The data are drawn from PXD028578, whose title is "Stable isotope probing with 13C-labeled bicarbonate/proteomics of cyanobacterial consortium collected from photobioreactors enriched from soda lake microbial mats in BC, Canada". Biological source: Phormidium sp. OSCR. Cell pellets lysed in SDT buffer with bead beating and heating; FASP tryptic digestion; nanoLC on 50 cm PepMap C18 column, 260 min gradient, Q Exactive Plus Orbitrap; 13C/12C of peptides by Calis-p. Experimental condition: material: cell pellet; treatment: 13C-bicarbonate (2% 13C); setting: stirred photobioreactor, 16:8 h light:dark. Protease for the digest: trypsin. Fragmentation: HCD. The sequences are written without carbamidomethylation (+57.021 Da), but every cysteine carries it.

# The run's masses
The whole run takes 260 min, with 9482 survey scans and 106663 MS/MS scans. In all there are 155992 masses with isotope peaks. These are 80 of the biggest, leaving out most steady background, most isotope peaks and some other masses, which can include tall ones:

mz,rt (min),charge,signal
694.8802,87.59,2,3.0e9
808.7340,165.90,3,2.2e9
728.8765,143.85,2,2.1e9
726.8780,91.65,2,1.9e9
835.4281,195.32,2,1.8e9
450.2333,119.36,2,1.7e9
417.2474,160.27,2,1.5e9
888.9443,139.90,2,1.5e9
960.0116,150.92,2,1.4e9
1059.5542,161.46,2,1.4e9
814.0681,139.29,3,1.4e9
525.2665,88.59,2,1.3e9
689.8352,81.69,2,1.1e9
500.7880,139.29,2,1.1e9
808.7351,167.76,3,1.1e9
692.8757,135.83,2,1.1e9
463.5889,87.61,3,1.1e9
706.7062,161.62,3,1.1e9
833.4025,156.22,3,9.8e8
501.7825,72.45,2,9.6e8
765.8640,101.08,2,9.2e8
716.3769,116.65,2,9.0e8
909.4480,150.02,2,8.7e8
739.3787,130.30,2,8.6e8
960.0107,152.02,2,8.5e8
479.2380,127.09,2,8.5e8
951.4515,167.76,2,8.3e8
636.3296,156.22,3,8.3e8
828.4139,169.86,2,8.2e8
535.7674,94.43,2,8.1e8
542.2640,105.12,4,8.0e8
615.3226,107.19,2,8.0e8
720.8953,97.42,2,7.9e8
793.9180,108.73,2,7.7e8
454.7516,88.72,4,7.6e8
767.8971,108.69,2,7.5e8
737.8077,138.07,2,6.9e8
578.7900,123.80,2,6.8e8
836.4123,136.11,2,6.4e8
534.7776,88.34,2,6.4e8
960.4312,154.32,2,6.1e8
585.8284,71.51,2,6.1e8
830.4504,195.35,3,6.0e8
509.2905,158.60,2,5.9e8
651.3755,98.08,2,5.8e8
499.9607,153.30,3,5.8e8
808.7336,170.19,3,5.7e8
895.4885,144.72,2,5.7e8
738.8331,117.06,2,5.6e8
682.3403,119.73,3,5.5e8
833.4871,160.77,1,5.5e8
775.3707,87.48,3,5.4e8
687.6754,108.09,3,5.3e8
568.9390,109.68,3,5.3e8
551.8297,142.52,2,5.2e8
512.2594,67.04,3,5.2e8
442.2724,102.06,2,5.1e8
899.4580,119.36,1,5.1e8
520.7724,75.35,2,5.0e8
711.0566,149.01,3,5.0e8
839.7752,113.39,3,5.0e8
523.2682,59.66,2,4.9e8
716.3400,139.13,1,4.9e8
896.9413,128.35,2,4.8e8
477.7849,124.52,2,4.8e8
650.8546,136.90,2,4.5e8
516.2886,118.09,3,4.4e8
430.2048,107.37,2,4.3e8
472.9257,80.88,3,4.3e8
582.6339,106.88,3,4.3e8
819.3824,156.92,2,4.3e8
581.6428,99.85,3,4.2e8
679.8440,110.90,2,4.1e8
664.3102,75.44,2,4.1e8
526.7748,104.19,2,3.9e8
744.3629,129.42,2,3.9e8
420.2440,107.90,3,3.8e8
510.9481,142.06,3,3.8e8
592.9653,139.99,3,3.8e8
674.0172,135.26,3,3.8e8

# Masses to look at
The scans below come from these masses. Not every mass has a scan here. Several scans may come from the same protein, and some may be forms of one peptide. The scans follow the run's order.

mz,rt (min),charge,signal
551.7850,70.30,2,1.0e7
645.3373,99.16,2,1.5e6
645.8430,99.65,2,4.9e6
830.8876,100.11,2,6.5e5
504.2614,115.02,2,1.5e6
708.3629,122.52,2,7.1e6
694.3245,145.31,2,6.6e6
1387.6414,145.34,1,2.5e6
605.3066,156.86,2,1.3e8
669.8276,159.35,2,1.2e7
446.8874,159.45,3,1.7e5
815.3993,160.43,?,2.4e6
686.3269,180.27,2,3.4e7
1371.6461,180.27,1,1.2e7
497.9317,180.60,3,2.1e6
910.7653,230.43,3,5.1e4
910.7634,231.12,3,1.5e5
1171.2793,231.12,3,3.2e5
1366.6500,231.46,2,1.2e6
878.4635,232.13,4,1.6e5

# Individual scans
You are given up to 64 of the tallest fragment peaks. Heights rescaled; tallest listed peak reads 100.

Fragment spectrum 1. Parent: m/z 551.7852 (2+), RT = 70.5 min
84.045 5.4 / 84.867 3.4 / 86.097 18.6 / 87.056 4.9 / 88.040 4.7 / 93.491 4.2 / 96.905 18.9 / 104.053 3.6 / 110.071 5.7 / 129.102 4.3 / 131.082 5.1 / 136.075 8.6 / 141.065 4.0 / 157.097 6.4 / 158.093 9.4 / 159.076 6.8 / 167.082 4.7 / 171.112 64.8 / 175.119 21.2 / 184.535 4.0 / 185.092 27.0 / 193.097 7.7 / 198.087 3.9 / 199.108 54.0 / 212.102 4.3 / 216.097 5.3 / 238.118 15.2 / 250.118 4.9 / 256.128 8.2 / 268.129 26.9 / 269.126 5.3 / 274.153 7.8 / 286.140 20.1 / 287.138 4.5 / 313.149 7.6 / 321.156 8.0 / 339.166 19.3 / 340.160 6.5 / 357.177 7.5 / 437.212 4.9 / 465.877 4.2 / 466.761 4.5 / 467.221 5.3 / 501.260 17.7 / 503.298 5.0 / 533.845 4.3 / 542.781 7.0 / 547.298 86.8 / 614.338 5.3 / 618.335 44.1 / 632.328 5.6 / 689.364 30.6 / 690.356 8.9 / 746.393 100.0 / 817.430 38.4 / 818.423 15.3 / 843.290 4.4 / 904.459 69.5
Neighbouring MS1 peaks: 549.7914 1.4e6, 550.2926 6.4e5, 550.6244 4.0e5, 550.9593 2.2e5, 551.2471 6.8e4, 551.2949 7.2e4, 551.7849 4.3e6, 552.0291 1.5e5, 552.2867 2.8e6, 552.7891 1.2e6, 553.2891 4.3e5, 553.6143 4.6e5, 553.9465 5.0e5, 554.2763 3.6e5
First choice: TPSAGAAPAGFR
Estimated probability: 99%
Other candidates: nothing close
Fragment ions: 746.393 is y8 | 547.298 is y5 | 904.459 is y10 | 171.112 is a2 | 199.108 is b2 | 618.335 is y6 | 817.430 is y9 | 185.092 is internal PS | 268.129 is b3-H2O | 175.119 is y1 | 286.140 is b3 | 339.166 is b4-H2O | 501.260 is y11++ | 238.118 is internal PSA-H2O | 158.093 is y1-NH3 | 256.128 is internal PSA | 313.149 is internal PSAG | 357.177 is b4 | 542.781 is precursor-H2O++ | 159.076 is internal SA | 157.097 is internal PS-CO | 216.097 is internal SAG | 467.221 is b6-H2O | 131.082 is internal SA-CO | 167.082 is internal PS-H2O | 141.065 is internal SA-H2O | 198.087 is internal SAG-H2O

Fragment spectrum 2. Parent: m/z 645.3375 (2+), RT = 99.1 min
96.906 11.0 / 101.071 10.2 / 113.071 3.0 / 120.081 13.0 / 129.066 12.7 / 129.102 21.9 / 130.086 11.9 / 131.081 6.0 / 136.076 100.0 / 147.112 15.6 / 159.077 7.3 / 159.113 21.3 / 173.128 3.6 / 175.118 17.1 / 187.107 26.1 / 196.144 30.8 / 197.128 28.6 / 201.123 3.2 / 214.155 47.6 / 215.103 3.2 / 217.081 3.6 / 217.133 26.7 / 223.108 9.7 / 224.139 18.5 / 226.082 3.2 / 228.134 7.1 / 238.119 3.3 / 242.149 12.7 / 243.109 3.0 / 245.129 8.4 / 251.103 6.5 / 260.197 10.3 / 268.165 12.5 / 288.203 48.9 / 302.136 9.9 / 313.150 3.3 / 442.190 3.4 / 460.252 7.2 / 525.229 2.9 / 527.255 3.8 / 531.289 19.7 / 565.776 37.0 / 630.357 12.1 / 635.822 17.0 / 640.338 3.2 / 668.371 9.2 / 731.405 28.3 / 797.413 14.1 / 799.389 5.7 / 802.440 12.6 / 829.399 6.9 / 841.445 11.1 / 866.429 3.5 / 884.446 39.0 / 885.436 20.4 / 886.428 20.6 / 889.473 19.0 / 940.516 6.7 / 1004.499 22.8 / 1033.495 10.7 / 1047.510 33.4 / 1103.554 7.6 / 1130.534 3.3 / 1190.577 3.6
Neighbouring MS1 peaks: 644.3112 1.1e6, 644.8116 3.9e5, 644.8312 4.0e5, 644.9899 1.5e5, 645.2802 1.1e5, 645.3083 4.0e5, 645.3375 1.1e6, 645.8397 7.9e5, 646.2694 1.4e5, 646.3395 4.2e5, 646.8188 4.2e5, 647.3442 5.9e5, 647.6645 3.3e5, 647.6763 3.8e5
First choice: VSVDSATVAGDIR
Estimated probability: 99%
Other candidates: nothing close
Fragment ions: 288.203 is y2 | 731.405 is y7 | 187.107 is b2 | 1004.499 is y10 | 159.113 is a2 | 531.289 is y5 | 889.473 is y9 | 175.118 is y1 | 802.440 is y8 | 268.165 is b3-H2O | 630.357 is y6 | 302.136 is internal SVD | 460.252 is y4 | 228.134 is internal VAG

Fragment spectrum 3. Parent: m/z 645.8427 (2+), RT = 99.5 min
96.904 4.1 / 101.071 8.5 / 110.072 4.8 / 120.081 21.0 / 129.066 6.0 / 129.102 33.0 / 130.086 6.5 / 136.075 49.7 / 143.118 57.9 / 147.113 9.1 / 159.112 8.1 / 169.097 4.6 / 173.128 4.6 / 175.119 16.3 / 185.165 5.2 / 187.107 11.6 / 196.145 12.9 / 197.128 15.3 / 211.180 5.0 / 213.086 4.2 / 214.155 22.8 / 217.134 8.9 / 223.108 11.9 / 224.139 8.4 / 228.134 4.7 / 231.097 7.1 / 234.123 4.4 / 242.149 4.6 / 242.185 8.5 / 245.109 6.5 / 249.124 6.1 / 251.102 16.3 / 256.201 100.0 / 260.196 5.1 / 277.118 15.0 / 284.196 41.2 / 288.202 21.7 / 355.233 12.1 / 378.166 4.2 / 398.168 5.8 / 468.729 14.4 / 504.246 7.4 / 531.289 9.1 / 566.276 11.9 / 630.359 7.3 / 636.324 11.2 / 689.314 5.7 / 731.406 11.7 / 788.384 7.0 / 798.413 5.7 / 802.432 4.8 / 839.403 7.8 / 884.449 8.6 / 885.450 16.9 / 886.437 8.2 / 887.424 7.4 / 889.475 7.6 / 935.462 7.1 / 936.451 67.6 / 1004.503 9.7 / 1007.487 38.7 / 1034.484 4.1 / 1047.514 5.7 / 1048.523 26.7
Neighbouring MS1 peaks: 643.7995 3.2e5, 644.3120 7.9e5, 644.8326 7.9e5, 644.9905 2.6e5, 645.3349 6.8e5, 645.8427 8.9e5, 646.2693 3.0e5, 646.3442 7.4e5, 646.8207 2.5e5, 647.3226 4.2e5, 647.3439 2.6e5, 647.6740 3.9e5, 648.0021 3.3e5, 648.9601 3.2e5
First choice: VSVDSATVAGDIR isolated at M+1
Estimated probability: 90%
Other candidates: nothing close
Fragment ions: 288.202 is y2 | 175.119 is y1 | 731.406 is y7 | 187.107 is b2 | 636.324 is precursor-H2O++ | 1004.503 is y10 | 531.289 is y5 | 159.112 is a2 | 889.475 is y9 | 630.359 is y6 | 802.432 is y8 | 169.097 is b2-H2O

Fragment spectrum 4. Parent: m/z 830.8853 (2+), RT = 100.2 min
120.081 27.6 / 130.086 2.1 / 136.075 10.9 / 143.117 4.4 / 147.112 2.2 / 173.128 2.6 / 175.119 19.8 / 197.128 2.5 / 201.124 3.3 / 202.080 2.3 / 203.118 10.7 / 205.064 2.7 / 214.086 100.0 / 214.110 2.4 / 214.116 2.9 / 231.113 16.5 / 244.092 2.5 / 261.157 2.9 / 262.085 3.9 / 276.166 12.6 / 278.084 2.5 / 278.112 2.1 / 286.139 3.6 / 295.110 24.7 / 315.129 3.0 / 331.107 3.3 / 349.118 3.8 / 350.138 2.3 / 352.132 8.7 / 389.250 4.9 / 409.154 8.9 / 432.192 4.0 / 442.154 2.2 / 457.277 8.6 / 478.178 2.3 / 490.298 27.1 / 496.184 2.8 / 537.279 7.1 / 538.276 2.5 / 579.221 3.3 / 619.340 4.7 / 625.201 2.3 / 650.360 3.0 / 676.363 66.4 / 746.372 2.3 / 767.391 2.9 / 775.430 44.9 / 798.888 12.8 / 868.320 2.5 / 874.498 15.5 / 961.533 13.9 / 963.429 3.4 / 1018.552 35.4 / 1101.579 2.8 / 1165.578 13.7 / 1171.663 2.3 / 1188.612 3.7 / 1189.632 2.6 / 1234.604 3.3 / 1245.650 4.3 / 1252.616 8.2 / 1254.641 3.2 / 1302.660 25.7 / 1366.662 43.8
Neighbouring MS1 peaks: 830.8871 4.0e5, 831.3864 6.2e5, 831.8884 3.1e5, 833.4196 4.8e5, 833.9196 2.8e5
First choice: FM[Oxidation]GGSM[Oxidation]GSVVGETLTR
Estimated probability: 99%
Other candidates: nothing close
Fragment ions: 676.363 is y6 | 775.430 is y7 | 1366.662 is y14 | 1018.552 is y10 | 120.081 is imm F | 490.298 is y4 | 1302.660 is y14-CH4SO | 295.110 is b2 | 175.119 is y1 | 231.113 is b2-CH4SO | 874.498 is y8 | 961.533 is y9 | 1165.578 is y11 | 798.888 is precursor-CH4SO++ | 276.166 is y2 | 409.154 is b4 | 352.132 is b3 | 1252.616 is y12 | 389.250 is y3 | 619.340 is y5 | 1245.650 is y13-CH4SO | 262.085 is internal M[Oxidation]GG | 349.118 is internal M[Oxidation]GGS | 286.139 is internal VGE | 1234.604 is y12-H2O | 579.221 is b6-CH4SO | 496.184 is b5 | 205.064 is internal M[Oxidation]G | 202.080 is internal GGS | 478.178 is b5-H2O

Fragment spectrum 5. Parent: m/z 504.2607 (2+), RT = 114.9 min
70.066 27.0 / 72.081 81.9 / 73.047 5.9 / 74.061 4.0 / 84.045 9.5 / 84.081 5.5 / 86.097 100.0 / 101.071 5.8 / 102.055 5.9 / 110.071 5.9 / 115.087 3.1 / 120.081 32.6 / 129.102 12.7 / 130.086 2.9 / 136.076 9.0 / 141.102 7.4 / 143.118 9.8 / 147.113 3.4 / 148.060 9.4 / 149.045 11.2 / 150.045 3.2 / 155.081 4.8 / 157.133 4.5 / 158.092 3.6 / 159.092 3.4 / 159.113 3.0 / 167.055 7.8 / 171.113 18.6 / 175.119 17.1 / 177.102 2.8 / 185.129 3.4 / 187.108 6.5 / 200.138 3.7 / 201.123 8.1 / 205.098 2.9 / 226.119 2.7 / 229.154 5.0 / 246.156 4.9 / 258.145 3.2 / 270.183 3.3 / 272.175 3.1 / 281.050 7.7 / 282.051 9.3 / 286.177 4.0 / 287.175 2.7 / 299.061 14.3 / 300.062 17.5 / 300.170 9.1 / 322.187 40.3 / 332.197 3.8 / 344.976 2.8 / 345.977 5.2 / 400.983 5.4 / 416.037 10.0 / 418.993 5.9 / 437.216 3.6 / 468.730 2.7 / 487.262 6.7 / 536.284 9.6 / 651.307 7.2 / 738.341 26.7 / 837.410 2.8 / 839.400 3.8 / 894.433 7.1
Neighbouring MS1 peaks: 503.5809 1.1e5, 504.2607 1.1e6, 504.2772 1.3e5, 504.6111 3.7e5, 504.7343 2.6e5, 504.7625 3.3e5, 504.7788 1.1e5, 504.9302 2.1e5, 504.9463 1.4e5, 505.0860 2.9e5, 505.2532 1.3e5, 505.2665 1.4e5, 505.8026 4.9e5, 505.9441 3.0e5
First choice: LGVSDVDFR
Estimated probability: 99%
Other candidates: nothing close
Fragment ions: 86.097 is imm L/I | 72.081 is imm V | 322.187 is y2 | 120.081 is imm F | 738.341 is y6 | 171.113 is b2 | 175.119 is y1 | 143.118 is a2 | 536.284 is y4 | 651.307 is y5 | 894.433 is y8 | 187.108 is internal VS | 437.216 is y3 | 158.092 is y1-NH3 | 270.183 is b3 | 159.113 is internal VS-CO | 837.410 is y7

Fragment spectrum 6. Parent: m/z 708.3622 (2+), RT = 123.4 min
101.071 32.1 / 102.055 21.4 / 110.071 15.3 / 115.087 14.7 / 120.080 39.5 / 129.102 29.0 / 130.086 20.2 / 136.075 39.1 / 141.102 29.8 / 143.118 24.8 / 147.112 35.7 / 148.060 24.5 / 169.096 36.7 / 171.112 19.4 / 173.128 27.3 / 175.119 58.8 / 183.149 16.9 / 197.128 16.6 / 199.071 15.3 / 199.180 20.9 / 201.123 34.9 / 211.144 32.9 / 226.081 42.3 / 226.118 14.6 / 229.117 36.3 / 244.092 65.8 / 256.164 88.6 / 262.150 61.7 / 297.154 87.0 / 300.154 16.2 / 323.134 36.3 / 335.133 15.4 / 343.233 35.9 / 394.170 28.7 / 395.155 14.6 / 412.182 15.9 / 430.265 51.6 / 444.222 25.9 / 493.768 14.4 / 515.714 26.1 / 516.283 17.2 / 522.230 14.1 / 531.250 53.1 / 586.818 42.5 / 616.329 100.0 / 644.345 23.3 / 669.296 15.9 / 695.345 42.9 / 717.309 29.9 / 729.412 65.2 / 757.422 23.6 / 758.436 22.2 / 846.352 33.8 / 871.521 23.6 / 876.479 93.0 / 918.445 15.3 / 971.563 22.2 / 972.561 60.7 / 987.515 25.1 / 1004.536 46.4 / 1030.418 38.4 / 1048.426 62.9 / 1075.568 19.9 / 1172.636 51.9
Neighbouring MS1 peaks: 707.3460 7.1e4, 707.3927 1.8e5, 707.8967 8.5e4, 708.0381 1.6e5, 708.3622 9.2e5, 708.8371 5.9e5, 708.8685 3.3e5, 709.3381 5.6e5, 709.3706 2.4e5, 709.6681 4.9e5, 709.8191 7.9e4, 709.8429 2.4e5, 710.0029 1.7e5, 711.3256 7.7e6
First choice: ENPAQFIGESPVK
Estimated probability: 99%
Other candidates: nothing close
Fragment ions: 616.329 is y6 | 876.479 is y8 | 297.154 is internal PAQ | 244.092 is b2 | 729.412 is y7 | 1172.636 is y11 | 430.265 is y4 | 1004.536 is y9 | 586.818 is y11++ | 226.081 is b2-H2O | 120.080 is imm F | 169.096 is internal PA | 323.134 is b3-H2O | 343.233 is y3 | 147.112 is y1 | 101.071 is imm Q | 141.102 is internal PA-CO | 129.102 is y1-H2O | 394.170 is b4-H2O | 444.222 is internal PAQF | 987.515 is y9-NH3 | 143.118 is internal IG-CO | 102.055 is a1 | 130.086 is y1-NH3 | 1075.568 is y10 | 171.112 is internal IG | 197.128 is internal PV | 300.154 is y6-NH3++ | 669.296 is b6-H2O | 412.182 is b4 | 395.155 is b4-NH3 | 493.768 is y9-H2O++ | 522.230 is b5-H2O

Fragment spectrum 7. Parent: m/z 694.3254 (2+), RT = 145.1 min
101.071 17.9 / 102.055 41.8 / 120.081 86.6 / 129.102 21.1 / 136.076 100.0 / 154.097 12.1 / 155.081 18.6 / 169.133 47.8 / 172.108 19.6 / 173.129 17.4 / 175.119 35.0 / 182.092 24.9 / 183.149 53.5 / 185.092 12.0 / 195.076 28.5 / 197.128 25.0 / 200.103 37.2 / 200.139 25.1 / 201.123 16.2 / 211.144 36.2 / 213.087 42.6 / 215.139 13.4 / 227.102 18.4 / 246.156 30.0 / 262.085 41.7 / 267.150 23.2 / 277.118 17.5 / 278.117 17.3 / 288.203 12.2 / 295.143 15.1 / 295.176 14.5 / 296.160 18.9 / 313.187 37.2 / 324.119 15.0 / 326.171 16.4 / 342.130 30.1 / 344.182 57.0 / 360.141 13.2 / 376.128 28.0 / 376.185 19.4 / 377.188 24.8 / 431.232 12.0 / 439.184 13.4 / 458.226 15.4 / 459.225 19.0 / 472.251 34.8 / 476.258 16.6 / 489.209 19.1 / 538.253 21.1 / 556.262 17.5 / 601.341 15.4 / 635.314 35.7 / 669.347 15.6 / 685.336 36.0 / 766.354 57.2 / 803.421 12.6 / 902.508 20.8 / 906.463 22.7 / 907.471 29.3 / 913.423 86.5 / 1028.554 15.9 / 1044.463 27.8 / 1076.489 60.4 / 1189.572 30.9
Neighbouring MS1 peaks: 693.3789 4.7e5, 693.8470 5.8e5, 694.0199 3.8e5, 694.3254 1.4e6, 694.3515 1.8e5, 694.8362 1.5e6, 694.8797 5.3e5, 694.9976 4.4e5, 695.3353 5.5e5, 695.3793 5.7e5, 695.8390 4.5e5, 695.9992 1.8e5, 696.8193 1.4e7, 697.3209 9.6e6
First choice: ETEPVLNM[Oxidation]NPLD
Estimated probability: 90%
Other candidates: nothing close
Fragment ions: 344.182 is y3 | 213.087 is b2-H2O | 102.055 is a1 | 685.336 is internal PVLNM[Oxidation]N | 342.130 is b3-H2O | 376.128 is internal NM[Oxidation]N | 1044.463 is b9 | 538.253 is b5-H2O | 556.262 is b5 | 326.171 is y3-H2O | 669.347 is b6 | 458.226 is y4 | 439.184 is b4-H2O | 360.141 is b3

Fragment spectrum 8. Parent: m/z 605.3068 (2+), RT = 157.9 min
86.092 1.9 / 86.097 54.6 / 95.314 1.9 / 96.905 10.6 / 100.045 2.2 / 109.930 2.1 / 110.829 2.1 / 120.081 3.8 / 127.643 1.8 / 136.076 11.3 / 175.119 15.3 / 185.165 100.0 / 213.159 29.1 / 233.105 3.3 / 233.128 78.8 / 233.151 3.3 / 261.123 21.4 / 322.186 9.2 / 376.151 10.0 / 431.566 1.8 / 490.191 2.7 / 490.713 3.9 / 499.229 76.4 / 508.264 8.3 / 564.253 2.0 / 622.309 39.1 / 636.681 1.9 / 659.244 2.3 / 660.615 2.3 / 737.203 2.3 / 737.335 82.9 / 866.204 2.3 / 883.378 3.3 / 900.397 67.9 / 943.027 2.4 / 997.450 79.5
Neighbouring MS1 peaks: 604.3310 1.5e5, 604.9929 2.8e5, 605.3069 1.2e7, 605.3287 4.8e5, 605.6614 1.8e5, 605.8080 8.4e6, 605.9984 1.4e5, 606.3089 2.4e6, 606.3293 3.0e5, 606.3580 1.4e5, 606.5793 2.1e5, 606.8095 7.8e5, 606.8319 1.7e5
First choice: LVPYDNWFR
Estimated probability: 99%
Other candidates: nothing close
Fragment ions: 185.165 is a2 | 737.335 is y5 | 997.450 is y7 | 233.128 is internal PY-CO | 499.229 is y7++ | 900.397 is y6 | 86.097 is imm L/I | 622.309 is y4 | 213.159 is b2 | 261.123 is internal PY | 175.119 is y1 | 136.076 is imm Y | 376.151 is internal PYD | 322.186 is y2 | 508.264 is y3 | 490.713 is y7-NH3++ | 120.081 is imm F | 883.378 is y6-NH3 | 490.191 is internal PYDN

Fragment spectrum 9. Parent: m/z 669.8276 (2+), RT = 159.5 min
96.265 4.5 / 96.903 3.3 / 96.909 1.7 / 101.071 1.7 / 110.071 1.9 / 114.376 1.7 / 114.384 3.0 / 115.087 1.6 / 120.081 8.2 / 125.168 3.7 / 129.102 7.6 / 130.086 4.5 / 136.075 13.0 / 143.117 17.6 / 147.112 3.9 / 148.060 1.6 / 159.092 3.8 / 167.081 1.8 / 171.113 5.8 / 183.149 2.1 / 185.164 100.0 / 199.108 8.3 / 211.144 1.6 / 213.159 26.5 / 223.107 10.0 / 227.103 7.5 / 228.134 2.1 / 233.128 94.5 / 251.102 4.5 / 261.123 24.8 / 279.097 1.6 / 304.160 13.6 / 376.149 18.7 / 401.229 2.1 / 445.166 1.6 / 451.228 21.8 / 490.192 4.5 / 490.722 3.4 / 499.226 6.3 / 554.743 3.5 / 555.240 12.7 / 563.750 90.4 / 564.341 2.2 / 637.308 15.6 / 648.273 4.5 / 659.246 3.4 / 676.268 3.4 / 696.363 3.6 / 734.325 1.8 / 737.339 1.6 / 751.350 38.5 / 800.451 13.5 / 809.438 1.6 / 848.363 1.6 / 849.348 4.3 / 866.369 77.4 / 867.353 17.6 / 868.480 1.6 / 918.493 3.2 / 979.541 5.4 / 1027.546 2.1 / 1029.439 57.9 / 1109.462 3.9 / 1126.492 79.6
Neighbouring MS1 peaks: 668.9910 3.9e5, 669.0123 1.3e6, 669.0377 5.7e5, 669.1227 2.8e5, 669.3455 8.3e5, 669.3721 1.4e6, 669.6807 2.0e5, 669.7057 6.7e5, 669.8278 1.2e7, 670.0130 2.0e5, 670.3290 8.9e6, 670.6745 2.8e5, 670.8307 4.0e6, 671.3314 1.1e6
Relative to scan 8, this peptide measures about 129.04 Da heavier. Shared peaks include scan 8's b2. Moved by the same mass: that scan's y1 to 304.160 (y2 here), y2 to 451.228 (y3 here), y3 to 637.308 (y4 here), y4 to 751.350 (y5 here), y5 to 866.369 (y6 here).
First choice: LVPYDNWFRE
Estimated probability: 99%
Other candidates: nothing close
Fragment ions: 185.164 is a2 | 233.128 is internal PY-CO | 563.750 is y8++ | 1126.492 is y8 | 866.369 is y6 | 1029.439 is y7 | 751.350 is y5 | 213.159 is b2 | 261.123 is internal PY | 451.228 is y3 | 376.149 is internal PYD | 637.308 is y4 | 304.160 is y2 | 136.075 is imm Y | 555.240 is y8-NH3++ | 120.081 is imm F | 251.102 is internal YD-CO | 490.192 is internal PYDN | 849.348 is y6-NH3 | 1109.462 is y8-NH3 | 159.092 is imm W | 554.743 is y8-H2O++ | 676.268 is internal PYDNW | 734.325 is y5-NH3 | 848.363 is y6-H2O | 148.060 is y1 | 279.097 is internal YD

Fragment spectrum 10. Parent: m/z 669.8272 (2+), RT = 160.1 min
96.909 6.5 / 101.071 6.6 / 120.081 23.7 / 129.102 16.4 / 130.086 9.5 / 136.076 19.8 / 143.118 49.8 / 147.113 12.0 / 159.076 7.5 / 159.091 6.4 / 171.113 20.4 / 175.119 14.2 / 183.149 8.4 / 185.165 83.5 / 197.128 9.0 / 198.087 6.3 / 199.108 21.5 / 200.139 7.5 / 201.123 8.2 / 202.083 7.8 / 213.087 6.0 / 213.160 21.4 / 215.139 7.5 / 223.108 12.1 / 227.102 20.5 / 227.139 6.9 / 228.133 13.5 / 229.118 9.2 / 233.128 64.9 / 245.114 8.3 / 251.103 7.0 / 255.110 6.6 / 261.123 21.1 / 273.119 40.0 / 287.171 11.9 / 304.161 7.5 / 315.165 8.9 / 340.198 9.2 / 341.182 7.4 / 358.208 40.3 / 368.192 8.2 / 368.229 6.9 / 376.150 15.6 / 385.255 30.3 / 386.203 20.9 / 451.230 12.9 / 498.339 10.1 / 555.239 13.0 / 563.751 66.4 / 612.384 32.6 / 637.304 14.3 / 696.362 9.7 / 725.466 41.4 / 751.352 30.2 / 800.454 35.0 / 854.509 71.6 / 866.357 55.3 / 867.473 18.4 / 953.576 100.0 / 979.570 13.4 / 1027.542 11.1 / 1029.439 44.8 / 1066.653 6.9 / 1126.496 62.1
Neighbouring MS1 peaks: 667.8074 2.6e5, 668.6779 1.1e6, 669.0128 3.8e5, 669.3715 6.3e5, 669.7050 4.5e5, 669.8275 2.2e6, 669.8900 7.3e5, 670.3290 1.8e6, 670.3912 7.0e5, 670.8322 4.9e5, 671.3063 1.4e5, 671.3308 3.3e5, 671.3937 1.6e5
The same precursor as scan 9. Recurring here: scan 9's b2, y2, y3, y4, y5, y7, y8 and y8++.
First choice: LVPYDNWFRE
Estimated probability: 99%
Other candidates: nothing close
Fragment ions: 185.165 is a2 | 563.751 is y8++ | 1126.496 is y8 | 1029.439 is y7 | 751.352 is y5 | 120.081 is imm F | 213.160 is b2 | 136.076 is imm Y | 376.150 is internal PYD | 637.304 is y4 | 555.239 is y8-NH3++ | 451.230 is y3 | 304.161 is y2 | 159.091 is imm W

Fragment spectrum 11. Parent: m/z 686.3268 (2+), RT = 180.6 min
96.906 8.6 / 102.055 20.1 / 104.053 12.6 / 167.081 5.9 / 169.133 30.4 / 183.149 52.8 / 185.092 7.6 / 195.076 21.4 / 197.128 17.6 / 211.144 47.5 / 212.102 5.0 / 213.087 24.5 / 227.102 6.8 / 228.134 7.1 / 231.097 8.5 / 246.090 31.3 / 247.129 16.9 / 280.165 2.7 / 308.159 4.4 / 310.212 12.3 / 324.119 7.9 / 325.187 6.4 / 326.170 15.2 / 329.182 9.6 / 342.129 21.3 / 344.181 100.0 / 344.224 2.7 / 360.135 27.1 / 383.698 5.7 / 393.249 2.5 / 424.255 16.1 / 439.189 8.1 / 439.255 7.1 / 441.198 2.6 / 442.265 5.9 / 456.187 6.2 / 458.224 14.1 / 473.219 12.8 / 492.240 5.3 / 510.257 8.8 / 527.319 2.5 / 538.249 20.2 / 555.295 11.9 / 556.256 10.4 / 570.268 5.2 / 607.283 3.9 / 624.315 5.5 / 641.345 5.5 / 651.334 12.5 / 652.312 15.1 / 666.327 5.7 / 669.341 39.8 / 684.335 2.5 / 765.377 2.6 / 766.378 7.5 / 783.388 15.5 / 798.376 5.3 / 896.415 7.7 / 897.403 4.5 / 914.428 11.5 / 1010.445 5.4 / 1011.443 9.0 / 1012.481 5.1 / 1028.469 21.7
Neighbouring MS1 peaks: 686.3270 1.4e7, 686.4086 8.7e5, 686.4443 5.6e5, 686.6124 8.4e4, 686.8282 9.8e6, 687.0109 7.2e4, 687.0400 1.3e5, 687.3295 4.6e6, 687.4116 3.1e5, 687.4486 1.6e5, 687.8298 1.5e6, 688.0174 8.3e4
Relative to scan 7, the neutral mass is about 16.00 Da lighter. Shared peaks include scan 7's b3, b5, b6, y3 and y4. Shifted by that mass: scan 7's b9 to 1028.469.
First choice: ETEPVLNMNPLD
Estimated probability: 99%
Other candidates: nothing close
Fragment ions: 344.181 is y3 | 183.149 is internal PL-CO | 211.144 is internal PL | 669.341 is b6 | 246.090 is internal NM | 169.133 is internal PV-CO | 360.135 is b3 | 213.087 is b2-H2O | 1028.469 is b9 | 342.129 is b3-H2O | 538.249 is b5-H2O | 102.055 is a1 | 197.128 is internal PV | 247.129 is y2 | 424.255 is internal PVLN | 783.388 is b7 | 326.170 is y3-H2O | 458.224 is y4 | 473.219 is internal LNMN | 104.053 is imm M | 651.334 is b6-H2O | 310.212 is internal PVL | 555.295 is internal PVLNM | 914.428 is b8 | 556.256 is b5 | 1011.443 is b9-NH3 | 231.097 is b2 | 896.415 is b8-H2O | 228.134 is internal LN | 439.255 is internal EPVL | 227.102 is internal EP | 325.187 is internal NPL | 641.345 is a6 | 798.376 is y7-H2O | 212.102 is internal NP | 897.403 is b8-NH3 | 765.377 is b7-H2O | 441.198 is y4-NH3

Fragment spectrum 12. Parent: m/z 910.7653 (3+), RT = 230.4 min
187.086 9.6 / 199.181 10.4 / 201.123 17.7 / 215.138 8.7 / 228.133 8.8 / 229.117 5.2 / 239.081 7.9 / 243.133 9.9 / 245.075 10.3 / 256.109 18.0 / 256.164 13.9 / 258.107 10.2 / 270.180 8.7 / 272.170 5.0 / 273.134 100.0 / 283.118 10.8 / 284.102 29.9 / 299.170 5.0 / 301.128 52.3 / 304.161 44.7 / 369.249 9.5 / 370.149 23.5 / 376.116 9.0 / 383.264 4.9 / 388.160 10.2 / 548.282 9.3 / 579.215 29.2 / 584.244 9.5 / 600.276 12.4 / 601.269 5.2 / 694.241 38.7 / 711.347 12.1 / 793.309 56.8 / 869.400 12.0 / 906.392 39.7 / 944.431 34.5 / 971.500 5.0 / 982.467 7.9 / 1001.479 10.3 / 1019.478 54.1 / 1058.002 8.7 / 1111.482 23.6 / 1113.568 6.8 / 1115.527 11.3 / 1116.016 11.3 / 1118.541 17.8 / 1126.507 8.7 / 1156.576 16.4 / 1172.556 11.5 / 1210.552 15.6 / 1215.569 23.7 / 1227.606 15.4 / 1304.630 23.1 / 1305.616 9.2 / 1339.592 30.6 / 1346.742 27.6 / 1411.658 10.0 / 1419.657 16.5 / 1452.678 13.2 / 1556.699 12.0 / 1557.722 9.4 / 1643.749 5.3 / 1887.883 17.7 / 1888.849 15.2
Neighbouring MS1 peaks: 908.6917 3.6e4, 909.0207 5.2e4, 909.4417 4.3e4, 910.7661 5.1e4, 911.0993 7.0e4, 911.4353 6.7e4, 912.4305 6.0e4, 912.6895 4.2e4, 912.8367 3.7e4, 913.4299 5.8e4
First choice: NWSLDNLPFSHDWVLIVDCDER
Estimated probability: 90%
Other candidates: nothing close
Fragment ions: 273.134 is a2 | 793.309 is y6 | 1019.478 is y8 | 301.128 is b2 | 304.161 is y2 | 906.392 is y7 | 694.241 is y5 | 944.431 is y15++ | 284.102 is b2-NH3 | 579.215 is y4 | 1215.569 is y20++ | 370.149 is b3-H2O | 1304.630 is y10 | 1118.541 is y9 | 201.123 is internal SL | 1887.883 is y15 | 1419.657 is y11 | 1556.699 is y12 | 1115.527 is y18++ | 283.118 is b2-H2O | 245.075 is internal DE | 1001.479 is y8-H2O | 388.160 is b3 | 584.244 is internal PFSHD | 228.133 is internal NL | 1058.002 is y17++ | 1643.749 is y13 | 229.117 is internal LD

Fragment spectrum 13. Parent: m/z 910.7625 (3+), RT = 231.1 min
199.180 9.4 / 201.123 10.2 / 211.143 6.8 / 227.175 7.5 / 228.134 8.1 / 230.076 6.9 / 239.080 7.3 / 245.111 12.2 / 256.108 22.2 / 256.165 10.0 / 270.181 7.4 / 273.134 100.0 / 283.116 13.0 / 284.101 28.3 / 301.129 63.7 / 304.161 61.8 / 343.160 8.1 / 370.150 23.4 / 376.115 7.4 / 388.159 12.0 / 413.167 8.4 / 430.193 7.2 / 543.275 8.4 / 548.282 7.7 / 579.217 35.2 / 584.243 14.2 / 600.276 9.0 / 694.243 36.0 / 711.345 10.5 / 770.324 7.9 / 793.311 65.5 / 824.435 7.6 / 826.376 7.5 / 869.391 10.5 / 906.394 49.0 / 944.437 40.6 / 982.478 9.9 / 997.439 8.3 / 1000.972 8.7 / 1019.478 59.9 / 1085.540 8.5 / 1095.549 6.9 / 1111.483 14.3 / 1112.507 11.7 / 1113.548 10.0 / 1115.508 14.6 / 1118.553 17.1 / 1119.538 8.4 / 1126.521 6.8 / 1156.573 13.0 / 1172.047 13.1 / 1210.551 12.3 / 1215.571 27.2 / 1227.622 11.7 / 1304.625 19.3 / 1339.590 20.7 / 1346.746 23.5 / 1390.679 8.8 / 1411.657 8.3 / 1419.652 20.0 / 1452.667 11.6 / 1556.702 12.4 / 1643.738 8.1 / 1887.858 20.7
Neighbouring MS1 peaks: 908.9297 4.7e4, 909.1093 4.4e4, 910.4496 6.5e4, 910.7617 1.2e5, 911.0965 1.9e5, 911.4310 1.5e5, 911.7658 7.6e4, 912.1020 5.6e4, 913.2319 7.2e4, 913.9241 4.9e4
Same precursor as scan 12. Shared peaks include scan 12's y10, y11, y12, y13, y15, y15++, y18++ and y20++.
First choice: NWSLDNLPFSHDWVLIVDCDER
Estimated probability: 99%
Other candidates: nothing close
Fragment ions: 273.134 is a2 | 793.311 is y6 | 301.129 is b2 | 304.161 is y2 | 1019.478 is y8 | 906.394 is y7 | 944.437 is y15++ | 694.243 is y5 | 579.217 is y4 | 284.101 is b2-NH3 | 1215.571 is y20++ | 370.150 is b3-H2O | 1887.858 is y15 | 1419.652 is y11 | 1304.625 is y10 | 1118.553 is y9 | 1115.508 is y18++ | 584.243 is internal PFSHD | 1172.047 is y19++ | 283.116 is b2-H2O | 1556.702 is y12 | 388.159 is b3 | 201.123 is internal SL | 199.180 is internal LI-CO | 1000.972 is y16++ | 228.134 is internal NL | 1643.738 is y13 | 343.160 is internal LDN | 770.324 is internal PFSHDW | 227.175 is internal LI | 826.376 is b7-NH3 | 430.193 is internal SLDN | 230.076 is internal DN | 211.143 is internal LP

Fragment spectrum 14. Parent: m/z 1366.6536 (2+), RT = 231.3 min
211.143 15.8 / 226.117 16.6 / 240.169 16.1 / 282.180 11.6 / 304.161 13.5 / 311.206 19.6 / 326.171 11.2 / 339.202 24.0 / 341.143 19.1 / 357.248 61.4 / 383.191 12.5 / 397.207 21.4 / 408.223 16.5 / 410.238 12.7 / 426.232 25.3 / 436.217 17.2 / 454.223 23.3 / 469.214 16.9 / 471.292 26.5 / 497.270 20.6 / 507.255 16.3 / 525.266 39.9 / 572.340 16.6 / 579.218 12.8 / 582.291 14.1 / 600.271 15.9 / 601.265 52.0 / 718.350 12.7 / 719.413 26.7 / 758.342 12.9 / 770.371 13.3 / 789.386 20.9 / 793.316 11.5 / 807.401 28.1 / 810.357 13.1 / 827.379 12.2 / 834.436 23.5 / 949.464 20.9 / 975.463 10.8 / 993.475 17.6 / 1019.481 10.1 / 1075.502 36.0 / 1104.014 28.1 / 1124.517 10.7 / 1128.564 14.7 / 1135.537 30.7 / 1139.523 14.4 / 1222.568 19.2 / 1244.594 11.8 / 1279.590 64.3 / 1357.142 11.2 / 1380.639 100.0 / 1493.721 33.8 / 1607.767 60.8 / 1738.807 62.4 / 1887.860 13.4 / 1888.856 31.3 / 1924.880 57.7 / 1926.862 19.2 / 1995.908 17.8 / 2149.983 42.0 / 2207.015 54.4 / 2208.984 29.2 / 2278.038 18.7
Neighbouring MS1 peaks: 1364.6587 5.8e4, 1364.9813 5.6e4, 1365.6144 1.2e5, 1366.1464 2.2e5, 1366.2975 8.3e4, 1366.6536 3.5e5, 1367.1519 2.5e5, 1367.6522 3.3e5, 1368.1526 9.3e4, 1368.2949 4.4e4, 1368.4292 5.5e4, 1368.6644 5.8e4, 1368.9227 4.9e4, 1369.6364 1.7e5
First choice: NWSLDNLPFSHDWVLIVDCDER isolated at M+2
Estimated probability: 35%
Other candidates: nothing close
Fragment ions: 1888.856 is y15 isotope | 304.161 is y2 | 1887.860 is y15 | 579.218 is y4 | 793.316 is y6 | 1019.481 is y8

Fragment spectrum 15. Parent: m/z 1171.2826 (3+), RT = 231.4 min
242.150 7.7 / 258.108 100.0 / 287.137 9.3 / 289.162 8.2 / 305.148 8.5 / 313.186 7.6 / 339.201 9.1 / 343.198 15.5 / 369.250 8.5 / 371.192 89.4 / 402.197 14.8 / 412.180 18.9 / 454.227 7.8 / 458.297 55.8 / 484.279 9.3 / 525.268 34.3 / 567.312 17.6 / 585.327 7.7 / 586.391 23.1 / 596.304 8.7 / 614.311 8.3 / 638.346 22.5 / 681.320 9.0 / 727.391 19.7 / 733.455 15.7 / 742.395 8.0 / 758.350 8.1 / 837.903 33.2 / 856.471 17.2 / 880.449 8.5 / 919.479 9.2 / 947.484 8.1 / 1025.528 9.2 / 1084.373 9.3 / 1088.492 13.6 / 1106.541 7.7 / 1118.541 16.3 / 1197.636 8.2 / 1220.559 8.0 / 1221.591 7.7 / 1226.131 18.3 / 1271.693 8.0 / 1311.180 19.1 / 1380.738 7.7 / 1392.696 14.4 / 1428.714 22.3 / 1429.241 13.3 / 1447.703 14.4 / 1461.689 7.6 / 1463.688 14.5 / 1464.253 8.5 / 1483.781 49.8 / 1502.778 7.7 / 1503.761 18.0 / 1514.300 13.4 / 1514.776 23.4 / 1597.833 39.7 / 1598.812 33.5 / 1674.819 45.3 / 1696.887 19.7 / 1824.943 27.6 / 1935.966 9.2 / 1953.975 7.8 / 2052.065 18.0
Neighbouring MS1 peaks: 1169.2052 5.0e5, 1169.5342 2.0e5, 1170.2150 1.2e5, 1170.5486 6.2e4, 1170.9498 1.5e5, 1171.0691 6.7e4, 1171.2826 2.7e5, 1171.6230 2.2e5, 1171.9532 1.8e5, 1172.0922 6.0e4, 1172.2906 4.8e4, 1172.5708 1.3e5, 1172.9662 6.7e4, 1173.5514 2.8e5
First choice: DAALITAAYGLGENVVQGAVNPDEYFVFKPTLK isolated at M+1
Estimated probability: 99%
Other candidates: nothing close
Fragment ions: 258.108 is b3 | 371.192 is b4 | 458.297 is y4 | 1483.781 is y12 | 1597.833 is y13 | 1824.943 is y16 | 586.391 is y5 | 638.346 is b7-H2O | 1696.887 is y14 | 727.391 is b8 | 1311.180 is y24++ | 1226.131 is y22++ | 2052.065 is y18 | 567.312 is b6-H2O | 733.455 is y6 | 343.198 is a4 | 1392.696 is y25++ | 1514.300 is y28++ | 484.279 is b5 | 1935.966 is y17-NH3 | 369.250 is internal AALI | 1197.636 is y21++ | 947.484 is b10 | 742.395 is y12++ | 1271.693 is y10 | 585.327 is b6 | 313.186 is internal NVV

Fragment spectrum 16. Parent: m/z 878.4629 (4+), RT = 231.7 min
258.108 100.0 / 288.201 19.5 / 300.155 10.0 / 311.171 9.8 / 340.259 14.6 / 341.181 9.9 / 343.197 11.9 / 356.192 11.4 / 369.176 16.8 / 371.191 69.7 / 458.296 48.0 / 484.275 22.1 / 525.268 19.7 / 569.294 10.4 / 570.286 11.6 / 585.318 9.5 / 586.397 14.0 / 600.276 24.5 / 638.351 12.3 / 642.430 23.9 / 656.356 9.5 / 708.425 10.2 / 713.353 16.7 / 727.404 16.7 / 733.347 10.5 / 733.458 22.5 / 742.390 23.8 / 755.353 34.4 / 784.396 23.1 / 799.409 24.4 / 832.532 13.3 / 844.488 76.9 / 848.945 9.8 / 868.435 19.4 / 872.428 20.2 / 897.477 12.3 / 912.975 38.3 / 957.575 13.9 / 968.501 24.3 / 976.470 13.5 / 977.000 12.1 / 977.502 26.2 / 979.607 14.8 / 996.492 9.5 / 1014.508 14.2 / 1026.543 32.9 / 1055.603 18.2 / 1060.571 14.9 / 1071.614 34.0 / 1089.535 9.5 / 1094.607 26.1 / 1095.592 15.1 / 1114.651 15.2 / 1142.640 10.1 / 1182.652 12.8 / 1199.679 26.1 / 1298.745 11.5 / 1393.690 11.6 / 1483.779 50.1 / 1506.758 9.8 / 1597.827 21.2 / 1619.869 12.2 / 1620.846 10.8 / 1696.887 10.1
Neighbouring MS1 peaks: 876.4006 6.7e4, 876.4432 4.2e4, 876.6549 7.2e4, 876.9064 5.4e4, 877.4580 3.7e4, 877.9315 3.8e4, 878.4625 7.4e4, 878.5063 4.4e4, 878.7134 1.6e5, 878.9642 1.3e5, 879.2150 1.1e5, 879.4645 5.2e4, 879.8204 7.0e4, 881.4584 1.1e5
First choice: DAALITAAYGLGENVVQGAVNPDEYFVFKPTLK
Estimated probability: 99%
Other candidates: nothing close
Fragment ions: 258.108 is b3 | 371.191 is b4 | 1483.779 is y12 | 458.296 is y4 | 912.975 is y16++ | 1026.543 is y18++ | 977.502 is y17++ isotope | 799.409 is y13++ | 968.501 is y17-NH3++ | 742.390 is y12++ | 733.458 is y6 | 484.275 is b5 | 1597.827 is y13 | 727.404 is b8 | 1060.571 is b11 | 979.607 is y8 | 586.397 is y5 | 832.532 is y7 | 638.351 is b7-H2O | 977.000 is y17++ | 343.197 is a4 | 356.192 is internal VQGA | 1142.640 is y9 | 1696.887 is y14 | 300.155 is internal LGE | 311.171 is internal VNP | 848.945 is y14++ | 585.318 is b6 | 656.356 is b7

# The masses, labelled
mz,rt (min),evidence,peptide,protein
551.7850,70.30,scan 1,TPSAGAAPAGFR,-
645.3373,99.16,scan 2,VSVDSATVAGDIR,-
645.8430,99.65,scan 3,VSVDSATVAGDIR isolated at M+1,-
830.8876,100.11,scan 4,FM[Oxidation]GGSM[Oxidation]GSVVGETLTR,-
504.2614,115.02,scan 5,LGVSDVDFR,-
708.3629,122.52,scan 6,ENPAQFIGESPVK,-
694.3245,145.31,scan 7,ETEPVLNM[Oxidation]NPLD,-
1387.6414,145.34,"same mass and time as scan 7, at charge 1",ETEPVLNM[Oxidation]NPLD,-
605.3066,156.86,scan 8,LVPYDNWFR,"Phycobilisome 7.8 kDa linker polypeptide, allophycocyanin-associated, core (K9VJG4)"
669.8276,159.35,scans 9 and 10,LVPYDNWFRE,"Phycobilisome 7.8 kDa linker polypeptide, allophycocyanin-associated, core (K9VJG4)"
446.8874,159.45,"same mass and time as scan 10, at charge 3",LVPYDNWFRE,"Phycobilisome 7.8 kDa linker polypeptide, allophycocyanin-associated, core (K9VJG4)"
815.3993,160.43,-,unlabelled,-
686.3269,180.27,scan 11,ETEPVLNMNPLD,-
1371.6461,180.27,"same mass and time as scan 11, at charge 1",ETEPVLNMNPLD,-
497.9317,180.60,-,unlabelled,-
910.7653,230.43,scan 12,NWSLDNLPFSHDWVLIVDCDER,-
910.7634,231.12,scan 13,NWSLDNLPFSHDWVLIVDCDER,-
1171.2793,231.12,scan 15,DAALITAAYGLGENVVQGAVNPDEYFVFKPTLK isolated at M+1,-
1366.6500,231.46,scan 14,NWSLDNLPFSHDWVLIVDCDER isolated at M+2 (only a guess),-
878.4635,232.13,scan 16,DAALITAAYGLGENVVQGAVNPDEYFVFKPTLK,-

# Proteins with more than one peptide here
- Scans 8, 9 and 10: 2 peptides of Phycobilisome 7.8 kDa linker polypeptide, allophycocyanin-associated, core (Osc7112_3249, K9VJG4, Phormidium nigroviride). These scans cover residues 30-39 of its 67 residues.